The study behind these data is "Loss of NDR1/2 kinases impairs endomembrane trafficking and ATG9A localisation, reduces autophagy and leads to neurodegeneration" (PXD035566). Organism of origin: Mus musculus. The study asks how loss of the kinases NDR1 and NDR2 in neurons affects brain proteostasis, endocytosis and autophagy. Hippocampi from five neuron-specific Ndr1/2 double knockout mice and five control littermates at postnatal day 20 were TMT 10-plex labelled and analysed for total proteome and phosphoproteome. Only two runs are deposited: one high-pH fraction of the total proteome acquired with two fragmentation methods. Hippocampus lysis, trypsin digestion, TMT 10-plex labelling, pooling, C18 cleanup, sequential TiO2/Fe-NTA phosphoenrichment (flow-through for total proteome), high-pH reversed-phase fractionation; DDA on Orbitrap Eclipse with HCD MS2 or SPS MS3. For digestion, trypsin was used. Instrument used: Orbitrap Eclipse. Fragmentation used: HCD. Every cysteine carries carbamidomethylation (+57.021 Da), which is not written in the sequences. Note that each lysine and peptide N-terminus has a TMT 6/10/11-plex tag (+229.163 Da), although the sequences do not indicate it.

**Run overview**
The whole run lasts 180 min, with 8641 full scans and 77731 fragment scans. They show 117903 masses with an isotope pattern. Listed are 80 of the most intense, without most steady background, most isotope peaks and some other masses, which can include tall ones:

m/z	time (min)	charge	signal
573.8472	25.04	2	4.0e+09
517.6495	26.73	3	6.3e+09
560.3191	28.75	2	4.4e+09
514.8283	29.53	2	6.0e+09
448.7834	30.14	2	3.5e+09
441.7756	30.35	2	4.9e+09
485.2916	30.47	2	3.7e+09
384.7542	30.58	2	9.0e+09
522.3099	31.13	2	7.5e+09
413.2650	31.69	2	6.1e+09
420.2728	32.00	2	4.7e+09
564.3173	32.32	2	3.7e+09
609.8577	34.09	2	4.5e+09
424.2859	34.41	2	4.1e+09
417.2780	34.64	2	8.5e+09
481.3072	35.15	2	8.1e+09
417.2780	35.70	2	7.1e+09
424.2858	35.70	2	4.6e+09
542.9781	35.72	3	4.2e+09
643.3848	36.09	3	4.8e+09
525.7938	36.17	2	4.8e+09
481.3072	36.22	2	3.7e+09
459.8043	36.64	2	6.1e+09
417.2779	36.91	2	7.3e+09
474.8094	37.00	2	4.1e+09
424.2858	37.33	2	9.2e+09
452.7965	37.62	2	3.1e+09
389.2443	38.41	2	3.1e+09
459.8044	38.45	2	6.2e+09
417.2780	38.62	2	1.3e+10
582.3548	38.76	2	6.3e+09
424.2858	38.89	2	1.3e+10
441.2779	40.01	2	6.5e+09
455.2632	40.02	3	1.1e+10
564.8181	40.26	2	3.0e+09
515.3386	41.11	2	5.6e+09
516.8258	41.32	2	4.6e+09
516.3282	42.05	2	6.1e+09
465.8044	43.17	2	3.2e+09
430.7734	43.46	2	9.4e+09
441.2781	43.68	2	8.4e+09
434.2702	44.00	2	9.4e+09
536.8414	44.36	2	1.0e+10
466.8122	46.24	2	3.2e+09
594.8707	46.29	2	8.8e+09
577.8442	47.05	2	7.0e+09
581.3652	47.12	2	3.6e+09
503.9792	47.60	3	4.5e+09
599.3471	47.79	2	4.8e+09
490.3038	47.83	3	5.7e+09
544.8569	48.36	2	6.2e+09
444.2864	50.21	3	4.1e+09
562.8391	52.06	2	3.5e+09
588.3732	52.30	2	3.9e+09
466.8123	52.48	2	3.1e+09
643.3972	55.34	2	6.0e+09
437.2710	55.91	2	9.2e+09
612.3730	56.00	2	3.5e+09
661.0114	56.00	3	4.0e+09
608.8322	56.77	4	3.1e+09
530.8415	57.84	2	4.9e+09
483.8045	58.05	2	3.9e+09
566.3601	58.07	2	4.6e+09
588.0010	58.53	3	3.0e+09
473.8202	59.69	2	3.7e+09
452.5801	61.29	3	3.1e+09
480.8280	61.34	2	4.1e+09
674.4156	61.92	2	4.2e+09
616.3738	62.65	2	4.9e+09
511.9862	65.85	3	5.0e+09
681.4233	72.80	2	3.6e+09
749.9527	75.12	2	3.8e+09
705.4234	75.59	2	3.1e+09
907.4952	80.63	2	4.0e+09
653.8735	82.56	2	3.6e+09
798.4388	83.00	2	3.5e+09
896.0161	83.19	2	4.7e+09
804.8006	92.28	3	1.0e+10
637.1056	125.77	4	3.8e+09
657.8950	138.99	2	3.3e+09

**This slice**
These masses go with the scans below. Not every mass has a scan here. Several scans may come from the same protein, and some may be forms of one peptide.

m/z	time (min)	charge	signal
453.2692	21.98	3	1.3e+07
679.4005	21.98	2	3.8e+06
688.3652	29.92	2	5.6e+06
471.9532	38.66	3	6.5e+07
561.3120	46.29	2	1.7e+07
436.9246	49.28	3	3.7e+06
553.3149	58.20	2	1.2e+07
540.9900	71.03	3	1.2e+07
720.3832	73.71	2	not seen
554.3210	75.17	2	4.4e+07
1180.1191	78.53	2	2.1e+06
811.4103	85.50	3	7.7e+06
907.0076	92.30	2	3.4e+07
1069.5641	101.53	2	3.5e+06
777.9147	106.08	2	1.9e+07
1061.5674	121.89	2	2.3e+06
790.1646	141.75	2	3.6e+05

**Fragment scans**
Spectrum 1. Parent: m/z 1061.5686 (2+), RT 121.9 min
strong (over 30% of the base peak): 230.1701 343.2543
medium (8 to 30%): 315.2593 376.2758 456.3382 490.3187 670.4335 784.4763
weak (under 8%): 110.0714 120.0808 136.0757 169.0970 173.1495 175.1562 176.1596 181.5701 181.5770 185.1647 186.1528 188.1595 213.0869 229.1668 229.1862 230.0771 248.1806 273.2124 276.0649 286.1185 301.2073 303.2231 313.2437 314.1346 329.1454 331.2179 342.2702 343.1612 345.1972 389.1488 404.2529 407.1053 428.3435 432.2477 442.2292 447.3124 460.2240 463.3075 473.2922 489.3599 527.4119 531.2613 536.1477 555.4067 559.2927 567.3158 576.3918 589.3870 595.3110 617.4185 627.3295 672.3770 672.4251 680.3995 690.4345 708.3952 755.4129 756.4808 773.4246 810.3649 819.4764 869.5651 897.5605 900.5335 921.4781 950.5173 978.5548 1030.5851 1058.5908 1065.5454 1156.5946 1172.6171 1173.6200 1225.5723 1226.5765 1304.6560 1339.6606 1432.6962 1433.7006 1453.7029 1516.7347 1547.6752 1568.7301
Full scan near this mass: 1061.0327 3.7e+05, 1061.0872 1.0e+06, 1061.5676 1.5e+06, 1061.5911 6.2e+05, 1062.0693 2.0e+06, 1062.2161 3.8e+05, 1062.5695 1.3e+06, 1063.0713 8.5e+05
Fragment ions:
* 230.0771 = internal-DN
* 230.1701 = intact tag
* 276.0649 = internal-CD
* 315.2593 = a1
* 329.1454 = internal-VDN
* 343.1612 = internal-DNL
* 343.2543 = b1
* 376.2758 = y1
* 389.1488 = internal-LCD
* 407.1053 = internal-CDM
* 428.3435 = a2
* 442.2292 = internal-LVDN
* 456.3382 = b2
* 473.2922 = y2-NH3
* 490.3187 = y2
* 527.4119 = a3
* 536.1477 = internal-CDME
* 555.4067 = b3
* 589.3870 = y3
* 670.4335 = b4
* 672.4251 = y4-H2O
* 690.4345 = y4
* 756.4808 = a5
* 784.4763 = b5
* 819.4764 = y5
* 869.5651 = a6
* 897.5605 = b6
* 950.5173 = y6
* 1065.5454 = y7
* 1172.6171 = b8
* 1173.6200 = b8 isotope
* 1225.5723 = y8
* 1226.5765 = y8 isotope
* 1432.6962 = b10
* 1516.7347 = b11-NH3
Proposed peptides: {"ILVDNLCDMETVNK": "firm, 99%"}

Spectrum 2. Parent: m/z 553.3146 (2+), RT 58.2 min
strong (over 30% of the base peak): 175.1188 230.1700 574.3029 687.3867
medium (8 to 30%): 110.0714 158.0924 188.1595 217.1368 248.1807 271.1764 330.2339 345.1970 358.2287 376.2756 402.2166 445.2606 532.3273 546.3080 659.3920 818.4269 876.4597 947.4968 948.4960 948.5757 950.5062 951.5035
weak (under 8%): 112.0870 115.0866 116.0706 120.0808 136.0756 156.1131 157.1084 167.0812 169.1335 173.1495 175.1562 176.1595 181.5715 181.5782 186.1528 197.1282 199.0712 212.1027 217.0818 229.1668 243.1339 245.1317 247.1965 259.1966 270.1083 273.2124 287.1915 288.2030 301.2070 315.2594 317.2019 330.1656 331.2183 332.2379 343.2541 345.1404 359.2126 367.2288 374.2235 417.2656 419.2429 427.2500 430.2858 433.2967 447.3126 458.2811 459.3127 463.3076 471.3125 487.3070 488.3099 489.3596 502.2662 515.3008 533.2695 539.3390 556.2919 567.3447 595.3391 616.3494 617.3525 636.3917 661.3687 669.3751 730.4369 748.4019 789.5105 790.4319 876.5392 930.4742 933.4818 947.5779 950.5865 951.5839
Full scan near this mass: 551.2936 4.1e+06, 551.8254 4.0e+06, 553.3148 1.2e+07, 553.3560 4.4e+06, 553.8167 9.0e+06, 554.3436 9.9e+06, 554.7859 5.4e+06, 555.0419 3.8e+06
Fragment ions:
* 112.0870 = imm(R-NH3)
* 157.1084 = y1-H2O
* 158.0924 = y1-NH3
* 175.1188 = y1
* 199.0712 = internal-SE-H2O
* 217.0818 = internal-SE
* 217.1368 = internal-IM-CO
* 230.1700 = intact tag
* 243.1339 = internal-EI
* 245.1317 = internal-IM
* 259.1966 = a1
* 271.1764 = y2-NH3
* 287.1915 = b1
* 288.2030 = y2
* 330.1656 = internal-SEI
* 330.2339 = a2
* 358.2287 = b2
* 402.2166 = y3-NH3
* 417.2656 = a3
* 419.2429 = y3
* 427.2500 = b3-H2O
* 445.2606 = b3
* 515.3008 = y4-NH3
* 532.3273 = y4
* 546.3080 = a4
* 556.2919 = b4-H2O
* 574.3029 = b4
* 659.3920 = a5
* 661.3687 = y5
* 669.3751 = b5-H2O
* 687.3867 = b5
* 748.4019 = y6
* 790.4319 = a6
* 818.4269 = b6
Proposed peptides: {"GASEIMLR": "firm, 99%"}

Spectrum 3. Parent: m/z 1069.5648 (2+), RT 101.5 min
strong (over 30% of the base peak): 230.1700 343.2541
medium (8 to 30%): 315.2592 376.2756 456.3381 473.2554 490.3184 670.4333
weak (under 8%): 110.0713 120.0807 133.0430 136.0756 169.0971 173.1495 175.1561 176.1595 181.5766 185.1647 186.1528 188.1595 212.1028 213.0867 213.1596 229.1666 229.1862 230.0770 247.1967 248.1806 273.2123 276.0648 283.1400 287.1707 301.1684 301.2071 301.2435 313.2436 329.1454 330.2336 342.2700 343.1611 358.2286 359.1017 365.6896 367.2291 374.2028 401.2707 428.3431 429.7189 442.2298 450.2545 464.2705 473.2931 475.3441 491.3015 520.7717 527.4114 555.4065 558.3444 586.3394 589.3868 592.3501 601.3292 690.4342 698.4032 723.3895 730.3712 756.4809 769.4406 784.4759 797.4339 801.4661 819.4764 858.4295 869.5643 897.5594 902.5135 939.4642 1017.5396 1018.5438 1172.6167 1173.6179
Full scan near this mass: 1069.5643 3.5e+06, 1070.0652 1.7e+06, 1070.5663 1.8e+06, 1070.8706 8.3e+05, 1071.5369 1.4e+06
Relative to scan 1, the neutral mass is about 15.99 Da heavier. The peaks in common include that scan's b5, b6, b8, y1, y2, y3, y4 and y5.
Fragment ions:
* 133.0430 = imm(C(cam))
* 230.1700 = intact tag
* 315.2592 = a1
* 329.1454 = internal-VDN
* 343.1611 = internal-DNL
* 343.2541 = b1
* 376.2756 = y1
* 428.3431 = a2
* 442.2298 = internal-LVDN
* 456.3381 = b2
* 473.2931 = y2-NH3
* 490.3184 = y2
* 527.4114 = a3
* 555.4065 = b3
* 589.3868 = y3
* 670.4333 = b4
* 690.4342 = y4
* 756.4809 = a5
* 784.4759 = b5
* 801.4661 = y5-H2O
* 819.4764 = y5
* 869.5643 = a6
* 897.5594 = b6
* 902.5135 = y6-CH4SO
* 1017.5396 = y7-CH4SO
* 1018.5438 = y7-CH4SO isotope
* 1172.6167 = b8
* 1173.6179 = b8 isotope
Proposed peptides: {"ILVDNLCDM[Oxidation]ETVNK": "firm, 99%"}

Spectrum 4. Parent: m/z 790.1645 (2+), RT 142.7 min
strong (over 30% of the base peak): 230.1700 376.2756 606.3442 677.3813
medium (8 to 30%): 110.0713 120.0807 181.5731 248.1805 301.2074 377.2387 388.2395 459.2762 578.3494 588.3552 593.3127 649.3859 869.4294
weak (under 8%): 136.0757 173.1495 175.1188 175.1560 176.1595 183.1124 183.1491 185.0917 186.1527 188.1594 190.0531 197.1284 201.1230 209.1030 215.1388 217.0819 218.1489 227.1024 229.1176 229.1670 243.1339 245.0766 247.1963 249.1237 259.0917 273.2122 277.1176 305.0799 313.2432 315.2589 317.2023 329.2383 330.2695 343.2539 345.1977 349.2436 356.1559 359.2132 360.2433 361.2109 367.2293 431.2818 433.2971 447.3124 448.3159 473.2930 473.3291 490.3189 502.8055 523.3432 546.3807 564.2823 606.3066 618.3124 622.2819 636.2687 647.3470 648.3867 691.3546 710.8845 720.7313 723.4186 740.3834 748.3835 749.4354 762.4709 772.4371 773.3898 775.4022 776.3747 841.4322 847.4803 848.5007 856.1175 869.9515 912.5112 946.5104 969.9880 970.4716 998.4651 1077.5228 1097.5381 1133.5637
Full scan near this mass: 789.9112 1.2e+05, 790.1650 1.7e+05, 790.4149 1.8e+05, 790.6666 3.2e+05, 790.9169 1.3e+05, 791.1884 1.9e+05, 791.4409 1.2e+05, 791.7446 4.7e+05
Fragment ions: none
Proposed peptides: none found

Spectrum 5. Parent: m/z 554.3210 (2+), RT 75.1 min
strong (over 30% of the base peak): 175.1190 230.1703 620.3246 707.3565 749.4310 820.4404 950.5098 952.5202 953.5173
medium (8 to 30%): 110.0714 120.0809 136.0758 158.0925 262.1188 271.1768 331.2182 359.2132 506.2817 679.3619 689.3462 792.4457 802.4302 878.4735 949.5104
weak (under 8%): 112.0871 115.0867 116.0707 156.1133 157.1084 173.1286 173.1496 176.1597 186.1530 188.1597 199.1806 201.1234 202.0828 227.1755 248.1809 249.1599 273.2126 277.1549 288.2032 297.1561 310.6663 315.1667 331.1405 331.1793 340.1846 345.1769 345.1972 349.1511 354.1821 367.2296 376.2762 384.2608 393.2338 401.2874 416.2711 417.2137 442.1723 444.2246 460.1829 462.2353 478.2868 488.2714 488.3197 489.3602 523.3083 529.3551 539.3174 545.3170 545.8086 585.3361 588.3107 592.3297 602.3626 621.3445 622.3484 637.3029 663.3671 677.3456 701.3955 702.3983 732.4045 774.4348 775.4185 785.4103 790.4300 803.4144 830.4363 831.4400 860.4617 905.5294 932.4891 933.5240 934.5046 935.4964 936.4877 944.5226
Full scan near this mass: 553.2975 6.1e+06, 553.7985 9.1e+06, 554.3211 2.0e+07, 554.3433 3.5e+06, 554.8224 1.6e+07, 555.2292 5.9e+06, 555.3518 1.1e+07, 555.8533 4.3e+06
Fragment ions:
* 112.0871 = imm(R-NH3)
* 120.0809 = imm(F)
* 157.1084 = y1-H2O
* 158.0925 = y1-NH3
* 173.1286 = internal-SL-CO
* 175.1190 = y1
* 199.1806 = internal-LI-CO
* 201.1234 = internal-SL
* 202.0828 = internal-NS
* 227.1755 = internal-LI
* 230.1703 = intact tag
* 262.1188 = internal-FN
* 271.1768 = y2-NH3
* 288.2032 = y2
* 297.1561 = internal-NSL-H2O
* 315.1667 = internal-NSL
* 331.1405 = internal-FNS-H2O
* 331.2182 = a1
* 349.1511 = internal-FNS
* 359.2132 = b1
* 384.2608 = y3-NH3
* 401.2874 = y3
* 462.2353 = internal-FNSL
* 478.2868 = a2
* 488.2714 = b2-H2O
* 488.3197 = y4
* 506.2817 = b2
* 545.3170 = p-H2O 2+
* 545.8086 = p-NH3 2+
* 585.3361 = y5-NH3
* 592.3297 = a3
* 602.3626 = y5
* 620.3246 = b3
* 679.3619 = a4
* 689.3462 = b4-H2O
* 707.3565 = b4
* 732.4045 = y6-NH3
* 749.4310 = y6
* 792.4457 = a5
* 802.4302 = b5-H2O
* 803.4144 = b5-NH3
* 820.4404 = b5
* 905.5294 = a6
* 933.5240 = b6
Proposed peptides: {"EFNSLIR": "firm, 99%"}

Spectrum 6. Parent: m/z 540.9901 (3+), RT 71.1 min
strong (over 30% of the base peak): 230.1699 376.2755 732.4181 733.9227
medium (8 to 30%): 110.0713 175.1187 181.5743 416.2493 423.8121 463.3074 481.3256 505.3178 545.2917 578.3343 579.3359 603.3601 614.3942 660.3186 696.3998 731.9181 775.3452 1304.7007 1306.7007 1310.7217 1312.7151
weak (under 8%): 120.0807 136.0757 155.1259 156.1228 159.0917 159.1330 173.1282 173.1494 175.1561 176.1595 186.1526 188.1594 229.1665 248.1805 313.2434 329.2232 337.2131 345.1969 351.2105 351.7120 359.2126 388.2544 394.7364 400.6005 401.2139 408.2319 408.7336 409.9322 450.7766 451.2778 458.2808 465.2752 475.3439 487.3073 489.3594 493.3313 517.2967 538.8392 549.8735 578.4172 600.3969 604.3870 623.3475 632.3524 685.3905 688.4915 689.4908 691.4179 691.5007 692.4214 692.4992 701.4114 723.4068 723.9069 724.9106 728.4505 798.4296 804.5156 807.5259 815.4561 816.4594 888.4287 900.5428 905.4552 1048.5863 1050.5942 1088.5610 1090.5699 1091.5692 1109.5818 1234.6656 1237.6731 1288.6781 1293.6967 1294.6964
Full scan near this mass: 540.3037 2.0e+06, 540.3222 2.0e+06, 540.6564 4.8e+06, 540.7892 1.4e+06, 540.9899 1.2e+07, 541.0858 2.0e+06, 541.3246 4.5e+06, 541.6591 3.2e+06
Fragment ions:
* 159.0917 = imm(W)
* 230.1699 = intact tag
* 376.2755 = y1
* 388.2544 = a1
* 416.2493 = b1
* 423.8121 = y3 2+
* 481.3256 = y4 2+
* 517.2967 = a2
* 538.8392 = y5 2+
* 545.2917 = b2
* 603.3601 = y6 2+
* 623.3475 = b6 2+
* 660.3186 = b3
* 775.3452 = b4
* 888.4287 = b5
Proposed peptides: {"WEDDLKK": "firm, 99%"}
Probable second peptide in the scan: RSVENLLDSK (3+, m/z 540.32): y2 463.3074, y3 578.3343, y4 691.4179, b4 701.4114, b5 815.4561

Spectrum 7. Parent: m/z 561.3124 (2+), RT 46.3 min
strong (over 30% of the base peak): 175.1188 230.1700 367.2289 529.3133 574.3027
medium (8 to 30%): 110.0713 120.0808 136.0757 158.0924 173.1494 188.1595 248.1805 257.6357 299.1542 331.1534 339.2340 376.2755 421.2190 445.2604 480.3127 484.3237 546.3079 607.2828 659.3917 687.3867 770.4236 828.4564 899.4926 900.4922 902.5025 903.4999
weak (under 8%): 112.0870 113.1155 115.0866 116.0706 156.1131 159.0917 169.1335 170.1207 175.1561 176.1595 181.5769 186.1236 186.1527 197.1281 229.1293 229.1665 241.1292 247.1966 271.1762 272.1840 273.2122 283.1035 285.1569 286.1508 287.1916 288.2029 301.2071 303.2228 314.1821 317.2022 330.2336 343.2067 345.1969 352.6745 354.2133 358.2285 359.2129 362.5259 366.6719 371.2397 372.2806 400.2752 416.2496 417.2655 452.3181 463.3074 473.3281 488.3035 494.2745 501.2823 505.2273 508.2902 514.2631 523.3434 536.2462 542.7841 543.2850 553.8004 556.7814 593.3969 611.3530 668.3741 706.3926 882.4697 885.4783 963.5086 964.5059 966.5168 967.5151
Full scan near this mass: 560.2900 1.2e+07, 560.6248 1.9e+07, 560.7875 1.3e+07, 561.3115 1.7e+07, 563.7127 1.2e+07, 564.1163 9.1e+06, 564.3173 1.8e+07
Compared with scan 2, this peptide measures about 16.00 Da heavier. Recurring here: that scan's b1, b2, b3, b4, b5, y1 and y2.
Fragment ions:
* 112.0870 = imm(R-NH3)
* 158.0924 = y1-NH3
* 175.1188 = y1
* 230.1700 = intact tag
* 271.1762 = y2-NH3
* 287.1916 = b1
* 288.2029 = y2
* 330.2336 = a2
* 358.2285 = b2
* 371.2397 = y3-CH4SO
* 417.2655 = a3
* 445.2604 = b3
* 484.3237 = y4-CH4SO
* 529.3133 = p-CH4SO 2+
* 546.3079 = a4
* 574.3027 = b4
* 659.3917 = a5
* 687.3867 = b5
* 770.4236 = b6-CH4SO
Proposed peptides: {"GASEIM[Oxidation]LR": "firm, 99%"}

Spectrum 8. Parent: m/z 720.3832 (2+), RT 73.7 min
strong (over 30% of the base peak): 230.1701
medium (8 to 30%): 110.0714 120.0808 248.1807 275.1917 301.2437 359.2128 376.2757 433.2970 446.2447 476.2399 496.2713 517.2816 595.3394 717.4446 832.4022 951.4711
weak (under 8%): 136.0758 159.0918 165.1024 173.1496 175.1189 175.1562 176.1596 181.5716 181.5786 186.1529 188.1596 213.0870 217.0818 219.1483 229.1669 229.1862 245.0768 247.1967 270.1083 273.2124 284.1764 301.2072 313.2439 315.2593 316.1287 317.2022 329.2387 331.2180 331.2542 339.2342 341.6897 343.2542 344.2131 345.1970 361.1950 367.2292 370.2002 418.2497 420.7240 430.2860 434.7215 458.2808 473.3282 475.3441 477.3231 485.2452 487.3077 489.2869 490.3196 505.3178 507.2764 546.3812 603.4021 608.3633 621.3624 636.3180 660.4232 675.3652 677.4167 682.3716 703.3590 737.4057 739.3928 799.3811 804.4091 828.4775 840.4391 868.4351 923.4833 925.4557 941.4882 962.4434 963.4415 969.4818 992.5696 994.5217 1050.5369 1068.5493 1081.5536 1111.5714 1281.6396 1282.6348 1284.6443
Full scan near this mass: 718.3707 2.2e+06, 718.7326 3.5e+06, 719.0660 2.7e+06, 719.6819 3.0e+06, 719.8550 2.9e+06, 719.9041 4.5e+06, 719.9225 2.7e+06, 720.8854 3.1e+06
Fragment ions:
* 159.0918 = imm(W)
* 230.1701 = intact tag
* 331.2180 = a1
* 359.2128 = b1
* 376.2757 = y1
* 418.2497 = a2
* 446.2447 = b2
* 477.3231 = y2
* 489.2869 = a3
* 517.2816 = b3
* 608.3633 = y3
* 675.3652 = a4
* 703.3590 = b4
* 737.4057 = y4
* 804.4091 = a5
* 832.4022 = b5
* 923.4833 = y5
* 963.4415 = b6
* 994.5217 = y6
* 1081.5536 = y7
Proposed peptides: {"ESAWEMTK": "firm, 99%"}
Probable second peptide in the scan: HEVSGETVVFQGGGLGK (3+, m/z 720.40): y2 433.2970, b2 496.2713, y3 546.3812, b3 595.3394, y4 603.4021, y5 660.4232, b4 682.3716, y6 717.4446, b5 739.3928, b6 868.4351, b7 969.4818, y8 992.5696, b8 1068.5493

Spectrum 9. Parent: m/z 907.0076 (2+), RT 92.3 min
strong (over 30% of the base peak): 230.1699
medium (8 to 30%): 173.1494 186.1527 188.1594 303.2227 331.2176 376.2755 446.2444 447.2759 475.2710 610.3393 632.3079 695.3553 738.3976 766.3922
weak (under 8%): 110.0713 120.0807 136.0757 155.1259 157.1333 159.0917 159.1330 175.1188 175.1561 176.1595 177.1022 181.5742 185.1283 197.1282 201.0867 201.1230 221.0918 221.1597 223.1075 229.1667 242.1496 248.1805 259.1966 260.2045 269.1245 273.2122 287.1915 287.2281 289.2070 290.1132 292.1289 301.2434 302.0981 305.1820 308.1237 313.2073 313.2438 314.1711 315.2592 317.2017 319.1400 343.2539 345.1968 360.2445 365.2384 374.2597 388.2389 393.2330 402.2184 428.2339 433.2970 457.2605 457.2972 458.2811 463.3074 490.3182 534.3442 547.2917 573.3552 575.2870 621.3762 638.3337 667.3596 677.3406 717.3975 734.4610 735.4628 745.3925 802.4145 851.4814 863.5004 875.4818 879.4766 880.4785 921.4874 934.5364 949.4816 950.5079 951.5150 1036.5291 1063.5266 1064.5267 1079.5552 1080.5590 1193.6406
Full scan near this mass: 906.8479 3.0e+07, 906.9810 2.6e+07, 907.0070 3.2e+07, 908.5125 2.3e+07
Fragment ions:
* 136.0757 = imm(Y)
* 230.1699 = intact tag
* 242.1496 = internal-GAL
* 290.1132 = internal-GSY-H2O
* 292.1289 = internal-YGA
* 303.2227 = a1
* 308.1237 = internal-GSY
* 314.1711 = internal-LAE
* 331.2176 = b1
* 360.2445 = a2
* 376.2755 = y1
* 388.2389 = b2
* 447.2759 = a3
* 457.2605 = b3-H2O
* 463.3074 = y2
* 475.2710 = b3
* 534.3442 = y3
* 610.3393 = a4
* 621.3762 = y4
* 638.3337 = b4
* 667.3596 = a5
* 677.3406 = b5-H2O
* 695.3553 = b5
* 734.4610 = y5
* 738.3976 = a6
* 766.3922 = b6
* 851.4814 = a7
* 863.5004 = y6
* 879.4766 = b7
* 880.4785 = b7 isotope
* 934.5364 = y7
* 950.5079 = b8
* 1079.5552 = b9
Proposed peptides: {"TGSYGALAEISASK": "firm, 99%"}
Probable second peptide in the scan: TDEGLGFNIM[Oxidation]GGK (2+, m/z 906.98): y2 433.2970, b2 446.2444, y3 490.3182, b3 575.2870, b4 632.3079, b5 745.3925, b6 802.4145, b7 949.4816, b8 1063.5266

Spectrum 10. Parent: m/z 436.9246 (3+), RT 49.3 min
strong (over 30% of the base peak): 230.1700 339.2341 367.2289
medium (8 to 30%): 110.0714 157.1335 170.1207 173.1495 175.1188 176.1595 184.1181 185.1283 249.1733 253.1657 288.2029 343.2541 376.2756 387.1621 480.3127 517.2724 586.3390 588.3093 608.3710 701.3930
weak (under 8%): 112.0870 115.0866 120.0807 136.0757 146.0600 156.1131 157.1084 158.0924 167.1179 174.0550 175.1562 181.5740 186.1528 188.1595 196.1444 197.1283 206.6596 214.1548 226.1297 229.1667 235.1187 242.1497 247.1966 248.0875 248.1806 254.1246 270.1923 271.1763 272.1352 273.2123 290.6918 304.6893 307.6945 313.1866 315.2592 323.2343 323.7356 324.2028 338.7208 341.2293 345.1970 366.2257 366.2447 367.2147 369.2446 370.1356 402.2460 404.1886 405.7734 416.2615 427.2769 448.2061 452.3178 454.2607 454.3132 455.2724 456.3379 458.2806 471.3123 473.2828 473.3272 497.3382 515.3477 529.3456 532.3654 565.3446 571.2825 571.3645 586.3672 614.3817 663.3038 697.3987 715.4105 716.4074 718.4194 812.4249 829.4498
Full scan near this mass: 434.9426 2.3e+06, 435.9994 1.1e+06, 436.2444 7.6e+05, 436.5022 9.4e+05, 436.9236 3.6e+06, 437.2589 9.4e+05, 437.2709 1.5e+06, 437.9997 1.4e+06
Fragment ions: none
Proposed peptides: no peptide assigned

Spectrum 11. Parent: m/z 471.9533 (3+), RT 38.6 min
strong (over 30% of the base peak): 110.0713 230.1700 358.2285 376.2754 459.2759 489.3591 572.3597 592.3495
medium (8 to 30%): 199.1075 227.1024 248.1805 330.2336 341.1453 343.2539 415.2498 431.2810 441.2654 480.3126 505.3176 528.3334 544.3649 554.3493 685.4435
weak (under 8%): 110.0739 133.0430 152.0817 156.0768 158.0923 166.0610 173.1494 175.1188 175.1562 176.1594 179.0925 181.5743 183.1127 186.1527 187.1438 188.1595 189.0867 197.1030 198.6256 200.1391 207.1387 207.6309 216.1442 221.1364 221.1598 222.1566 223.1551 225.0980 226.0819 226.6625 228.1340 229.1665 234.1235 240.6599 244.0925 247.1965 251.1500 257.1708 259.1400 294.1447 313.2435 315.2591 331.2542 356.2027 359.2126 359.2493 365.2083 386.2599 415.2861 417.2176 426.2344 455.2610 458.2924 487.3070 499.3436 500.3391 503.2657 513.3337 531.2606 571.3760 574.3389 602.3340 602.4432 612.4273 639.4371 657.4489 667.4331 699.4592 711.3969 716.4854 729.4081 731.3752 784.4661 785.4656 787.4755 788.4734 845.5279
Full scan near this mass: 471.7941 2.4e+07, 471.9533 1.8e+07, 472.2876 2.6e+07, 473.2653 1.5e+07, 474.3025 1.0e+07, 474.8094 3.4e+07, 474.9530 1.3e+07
Fragment ions:
* 110.0713 = imm(H)
* 197.1030 = internal-HS-CO
* 223.1551 = internal-LH-CO
* 225.0980 = internal-HS
* 230.1700 = intact tag
* 251.1500 = internal-LH
* 330.2336 = a1
* 356.2027 = y4-H2O 2+
* 358.2285 = b1
* 359.2493 = y1-NH3
* 365.2083 = y4 2+
* 376.2754 = y1
* 431.2810 = a2
* 441.2654 = b2-H2O
* 459.2759 = b2
* 487.3070 = y2-H2O
* 505.3176 = y2
* 544.3649 = a3
* 554.3493 = b3-H2O
* 572.3597 = b3
* 574.3389 = y3-H2O
* 592.3495 = y3
* 657.4489 = a4
* 667.4331 = b4-H2O
* 685.4435 = b4
* 711.3969 = y4-H2O
* 729.4081 = y4
Proposed peptides: {"QTLLHSEK": "firm, 99%"}

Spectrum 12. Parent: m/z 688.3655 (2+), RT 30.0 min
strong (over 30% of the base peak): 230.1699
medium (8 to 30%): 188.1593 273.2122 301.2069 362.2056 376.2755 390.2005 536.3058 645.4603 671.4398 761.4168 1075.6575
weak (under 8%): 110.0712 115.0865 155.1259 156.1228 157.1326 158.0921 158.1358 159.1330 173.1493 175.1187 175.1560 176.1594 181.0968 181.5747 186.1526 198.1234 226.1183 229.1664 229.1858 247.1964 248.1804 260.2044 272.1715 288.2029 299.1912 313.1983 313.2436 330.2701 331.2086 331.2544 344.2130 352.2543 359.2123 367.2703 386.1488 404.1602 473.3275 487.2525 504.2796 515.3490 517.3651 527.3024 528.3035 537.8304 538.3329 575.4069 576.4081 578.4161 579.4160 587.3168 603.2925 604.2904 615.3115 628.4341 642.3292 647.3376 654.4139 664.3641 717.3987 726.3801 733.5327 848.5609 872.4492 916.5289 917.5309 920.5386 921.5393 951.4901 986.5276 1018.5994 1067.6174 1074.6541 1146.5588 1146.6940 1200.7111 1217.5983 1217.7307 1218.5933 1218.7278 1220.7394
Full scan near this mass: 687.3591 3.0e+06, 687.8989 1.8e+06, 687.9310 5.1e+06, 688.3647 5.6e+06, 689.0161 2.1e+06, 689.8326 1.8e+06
Fragment ions:
* 230.1699 = intact tag
* 362.2056 = a1
* 376.2755 = y1
* 386.1488 = internal-PQC
* 390.2005 = b1
* 487.2525 = b2
* 536.3058 = y2
* 587.3168 = a3
* 615.3115 = b3
* 647.3376 = y3-NH3
* 664.3641 = y3
* 761.4168 = y4
* 872.4492 = y5-NH3
* 986.5276 = y6
Proposed peptides: {"CPQPQCK": "good, 90%"}

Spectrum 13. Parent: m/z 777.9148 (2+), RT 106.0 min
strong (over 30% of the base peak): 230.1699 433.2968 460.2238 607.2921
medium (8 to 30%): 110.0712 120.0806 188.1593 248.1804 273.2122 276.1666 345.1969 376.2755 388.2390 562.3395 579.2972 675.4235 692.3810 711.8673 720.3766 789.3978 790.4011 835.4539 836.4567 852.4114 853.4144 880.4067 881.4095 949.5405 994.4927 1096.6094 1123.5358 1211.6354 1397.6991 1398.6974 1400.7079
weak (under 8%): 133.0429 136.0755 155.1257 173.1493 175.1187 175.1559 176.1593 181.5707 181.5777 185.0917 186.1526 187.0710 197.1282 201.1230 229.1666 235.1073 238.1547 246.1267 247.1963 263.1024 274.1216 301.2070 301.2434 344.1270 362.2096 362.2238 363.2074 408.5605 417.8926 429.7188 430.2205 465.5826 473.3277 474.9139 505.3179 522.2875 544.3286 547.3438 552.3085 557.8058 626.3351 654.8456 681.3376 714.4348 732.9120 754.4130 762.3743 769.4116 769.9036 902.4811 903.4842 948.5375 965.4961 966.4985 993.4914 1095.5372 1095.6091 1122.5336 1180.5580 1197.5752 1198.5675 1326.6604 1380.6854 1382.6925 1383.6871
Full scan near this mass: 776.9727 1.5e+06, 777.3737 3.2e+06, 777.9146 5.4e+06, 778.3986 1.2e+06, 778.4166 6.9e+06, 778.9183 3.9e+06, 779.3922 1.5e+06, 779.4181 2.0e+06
Fragment ions:
* 120.0806 = imm(F)
* 133.0429 = imm(C(cam))
* 230.1699 = intact tag
* 345.1969 = b1
* 376.2755 = y1
* 433.2968 = y2
* 460.2238 = b2
* 544.3286 = y3-H2O
* 562.3395 = y3
* 579.2972 = a3
* 607.2921 = b3
* 675.4235 = y4
* 692.3810 = a4
* 720.3766 = b4
* 835.4539 = y5
* 852.4114 = a5
* 880.4067 = b5
* 881.4095 = b5 isotope
* 948.5375 = y6
* 965.4961 = a6
* 993.4914 = b6
* 1095.6091 = y7
* 1122.5336 = b7
Proposed peptides: {"DDFLCLEGK": "firm, 99%"}

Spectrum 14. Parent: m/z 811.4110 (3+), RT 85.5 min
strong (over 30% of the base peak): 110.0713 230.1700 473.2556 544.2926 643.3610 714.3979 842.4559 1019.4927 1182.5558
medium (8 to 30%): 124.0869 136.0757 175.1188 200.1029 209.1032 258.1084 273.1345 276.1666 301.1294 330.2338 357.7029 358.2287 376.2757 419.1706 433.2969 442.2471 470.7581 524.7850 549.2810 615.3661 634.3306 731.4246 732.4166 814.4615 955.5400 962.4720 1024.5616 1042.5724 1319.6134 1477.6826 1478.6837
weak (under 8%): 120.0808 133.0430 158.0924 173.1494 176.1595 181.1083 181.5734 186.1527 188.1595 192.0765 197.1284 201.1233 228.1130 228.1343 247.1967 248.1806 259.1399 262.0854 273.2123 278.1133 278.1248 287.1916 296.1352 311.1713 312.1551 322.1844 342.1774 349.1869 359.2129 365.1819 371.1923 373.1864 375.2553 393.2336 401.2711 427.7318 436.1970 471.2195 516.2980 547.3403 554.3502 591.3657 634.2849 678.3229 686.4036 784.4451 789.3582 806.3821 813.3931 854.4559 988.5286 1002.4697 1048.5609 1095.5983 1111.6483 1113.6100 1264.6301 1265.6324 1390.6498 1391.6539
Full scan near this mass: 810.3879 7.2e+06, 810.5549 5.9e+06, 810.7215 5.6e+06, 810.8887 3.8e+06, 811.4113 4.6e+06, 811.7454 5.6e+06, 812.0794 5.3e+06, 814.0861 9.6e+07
Fragment ions:
* 110.0713 = imm(H)
* 133.0430 = imm(C(cam))
* 136.0757 = imm(Y)
* 158.0924 = y1-NH3
* 175.1188 = y1
* 181.1083 = internal-AH-CO
* 200.1029 = internal-AQ
* 201.1233 = internal-IS
* 209.1032 = internal-AH
* 228.1343 = internal-VQ
* 230.1700 = intact tag
* 258.1084 = internal-QE
* 259.1399 = y2-NH3
* 262.0854 = internal-CT
* 273.1345 = internal-HY-CO
* 276.1666 = y2
* 278.1133 = internal-YGG
* 278.1248 = internal-SAH-H2O
* 287.1916 = b1
* 296.1352 = internal-SAH
* 301.1294 = internal-HY
* 330.2338 = a2
* 342.1774 = internal-GGVQ
* 358.2287 = b2
* 371.1923 = internal-QEI
* 419.1706 = y3-NH3
* 436.1970 = y3
* 473.2556 = b3
* 516.2980 = a4
* 544.2926 = b4
* 549.2810 = y4
* 615.3661 = a5
* 643.3610 = b5
* 678.3229 = y5
* 686.4036 = a6
* 714.3979 = b6
* 789.3582 = y6-NH3
* 806.3821 = y6
* 814.4615 = a7
* 842.4559 = b7
* 955.5400 = b8
* 962.4720 = y8
* 1002.4697 = y9-NH3
* 1019.4927 = y9
* 1024.5616 = b9-H2O
* 1042.5724 = b9
* 1095.5983 = b10-H2O
* 1113.6100 = b10
* 1182.5558 = y10
* 1319.6134 = y11
* 1390.6498 = y12
* 1391.6539 = y12 isotope
* 1477.6826 = y13
* 1478.6837 = y13 isotope
Proposed peptides: {"GADAVAQISAHYGGVQEICTR": "firm, 99%"}
Probable second peptide in the scan: QPVVYGDPFQSR (2+, m/z 811.43): b3 554.3502, y5 634.3306, b7 988.5286, y11 1264.6301

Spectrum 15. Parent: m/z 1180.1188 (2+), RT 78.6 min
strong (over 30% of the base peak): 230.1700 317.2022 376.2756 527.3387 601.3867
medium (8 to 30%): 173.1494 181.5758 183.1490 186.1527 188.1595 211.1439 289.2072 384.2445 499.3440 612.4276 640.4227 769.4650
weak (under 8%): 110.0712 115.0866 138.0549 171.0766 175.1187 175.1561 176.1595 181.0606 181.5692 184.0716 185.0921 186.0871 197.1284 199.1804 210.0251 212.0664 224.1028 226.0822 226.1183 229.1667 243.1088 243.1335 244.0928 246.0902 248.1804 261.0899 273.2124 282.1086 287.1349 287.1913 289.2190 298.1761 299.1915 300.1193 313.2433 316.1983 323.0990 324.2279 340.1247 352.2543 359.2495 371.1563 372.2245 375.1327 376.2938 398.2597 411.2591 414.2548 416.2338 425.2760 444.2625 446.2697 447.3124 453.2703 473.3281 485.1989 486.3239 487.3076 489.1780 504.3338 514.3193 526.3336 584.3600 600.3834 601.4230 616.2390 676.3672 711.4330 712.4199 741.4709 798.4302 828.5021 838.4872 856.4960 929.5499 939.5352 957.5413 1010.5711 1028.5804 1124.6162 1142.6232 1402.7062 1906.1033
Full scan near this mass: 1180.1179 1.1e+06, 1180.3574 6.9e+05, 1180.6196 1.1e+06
Fragment ions:
* 183.1490 = internal-PL-CO
* 186.0871 = internal-AN
* 211.1439 = internal-PL
* 226.0822 = internal-EN-H2O
* 226.1183 = internal-QP
* 230.1700 = intact tag
* 243.1088 = internal-NQ
* 243.1335 = internal-IE
* 244.0928 = internal-EN
* 246.0902 = internal-NM
* 261.0899 = internal-ME
* 287.1349 = internal-TAN
* 289.2072 = a1
* 317.2022 = b1
* 324.2279 = internal-PLI
* 359.2495 = y1-NH3
* 375.1327 = internal-NME
* 376.2756 = y1
* 414.2548 = b2
* 453.2703 = internal-PLIE
* 486.3239 = y2-H2O
* 487.3076 = y2-NH3
* 489.1780 = internal-NMEN
* 499.3440 = a3
* 504.3338 = y2
* 527.3387 = b3
* 584.3600 = y3-NH3
* 601.3867 = y3
* 612.4276 = a4
* 640.4227 = b4
* 711.4330 = y4-H2O
* 712.4199 = y4-NH3
* 741.4709 = a5
* 769.4650 = b5
* 828.5021 = a6
* 838.4872 = b6-H2O
* 856.4960 = b6
* 929.5499 = a7
* 939.5352 = b7-H2O
* 957.5413 = b7
* 1010.5711 = b8-H2O
* 1028.5804 = b8
* 1124.6162 = b9-H2O
* 1142.6232 = b9
* 1402.7062 = b11
Proposed peptides: {"SPLIESTANMENNQPQK": "firm, 99%"}

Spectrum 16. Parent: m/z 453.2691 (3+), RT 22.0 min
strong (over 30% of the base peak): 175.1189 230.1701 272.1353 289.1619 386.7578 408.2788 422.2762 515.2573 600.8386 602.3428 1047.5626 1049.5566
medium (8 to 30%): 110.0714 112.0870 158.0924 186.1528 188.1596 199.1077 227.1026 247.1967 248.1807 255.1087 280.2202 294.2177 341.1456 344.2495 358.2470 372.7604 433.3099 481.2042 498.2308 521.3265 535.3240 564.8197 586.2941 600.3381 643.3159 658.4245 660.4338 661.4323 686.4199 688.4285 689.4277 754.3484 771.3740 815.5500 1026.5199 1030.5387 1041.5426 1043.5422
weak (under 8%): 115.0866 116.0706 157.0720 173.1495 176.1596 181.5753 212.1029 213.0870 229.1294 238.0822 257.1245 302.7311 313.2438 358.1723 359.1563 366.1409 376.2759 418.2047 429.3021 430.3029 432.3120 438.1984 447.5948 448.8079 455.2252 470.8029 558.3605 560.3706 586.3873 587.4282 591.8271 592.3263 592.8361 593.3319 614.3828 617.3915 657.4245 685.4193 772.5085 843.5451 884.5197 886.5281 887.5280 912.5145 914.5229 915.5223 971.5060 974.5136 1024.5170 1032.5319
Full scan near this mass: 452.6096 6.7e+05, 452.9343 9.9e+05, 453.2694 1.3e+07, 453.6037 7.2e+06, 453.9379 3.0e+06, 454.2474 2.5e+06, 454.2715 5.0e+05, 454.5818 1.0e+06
Fragment ions:
* 112.0870 = imm(R-NH3)
* 158.0924 = y1-NH3
* 175.1189 = y1
* 230.1701 = intact tag
* 257.1245 = internal-QGA
* 272.1353 = y2-NH3
* 289.1619 = y2
* 294.2177 = b1 2+
* 341.1456 = internal-PEN
* 358.2470 = b2 2+
* 386.7578 = b3 2+
* 418.2047 = y3
* 422.2762 = b4 2+
* 447.5948 = p-NH3 3+
* 470.8029 = b5 2+
* 498.2308 = y4-NH3
* 515.2573 = y4
* 535.3240 = b6 2+
* 586.2941 = y5
* 587.4282 = b1
* 643.3159 = y6
* 754.3484 = y7-NH3
* 771.3740 = y7
* 772.5085 = b3
* 815.5500 = a4
* 843.5451 = b4
Proposed peptides: {"KQGAPENR": "firm, 99%"}

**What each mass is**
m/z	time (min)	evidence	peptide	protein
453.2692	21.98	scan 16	KQGAPENR	Atp2b4
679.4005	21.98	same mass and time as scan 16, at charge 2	KQGAPENR	Atp2b4
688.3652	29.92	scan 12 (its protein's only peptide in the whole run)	CPQPQCK	Prkn (rests on one peptide)
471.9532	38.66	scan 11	QTLLHSEK	Ppp1r12a
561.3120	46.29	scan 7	GASEIM[Oxidation]LR	Atp2b4
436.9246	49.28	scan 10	unlabelled	-
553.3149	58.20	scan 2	GASEIMLR	Atp2b4
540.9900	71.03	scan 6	WEDDLKK	Ppp1r12a
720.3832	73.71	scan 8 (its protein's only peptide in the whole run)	ESAWEMTK	Clcn3 (rests on one peptide)
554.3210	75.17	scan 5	EFNSLIR	Atp2b4
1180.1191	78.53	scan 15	SPLIESTANMENNQPQK	Ppp1r12a
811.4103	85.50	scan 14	GADAVAQISAHYGGVQEICTR	Atp2b4
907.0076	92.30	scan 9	TGSYGALAEISASK	Ppp1r12a
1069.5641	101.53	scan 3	ILVDNLCDM[Oxidation]ETVNK	Ppp1r12a
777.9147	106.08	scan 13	DDFLCLEGK	Atp2b4
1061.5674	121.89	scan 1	ILVDNLCDMETVNK	Ppp1r12a
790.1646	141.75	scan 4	unlabelled	-

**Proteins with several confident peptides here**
- Scans 1, 3, 6, 9, 11 and 15: 5 peptides of Protein phosphatase 1 regulatory subunit 12A (Ppp1r12a, Q9DBR7). These scans cover residues 250-263, 287-294, 299-315, 443-456 and 533-539 of its 1029 residues.
- Scans 2, 5, 7, 13, 14 and 16: 5 peptides of Plasma membrane calcium-transporting ATPase 4 (Atp2b4, Q6Q477). These scans cover residues 37-57, 304-311, 593-600 and 718-733 of its 1205 residues.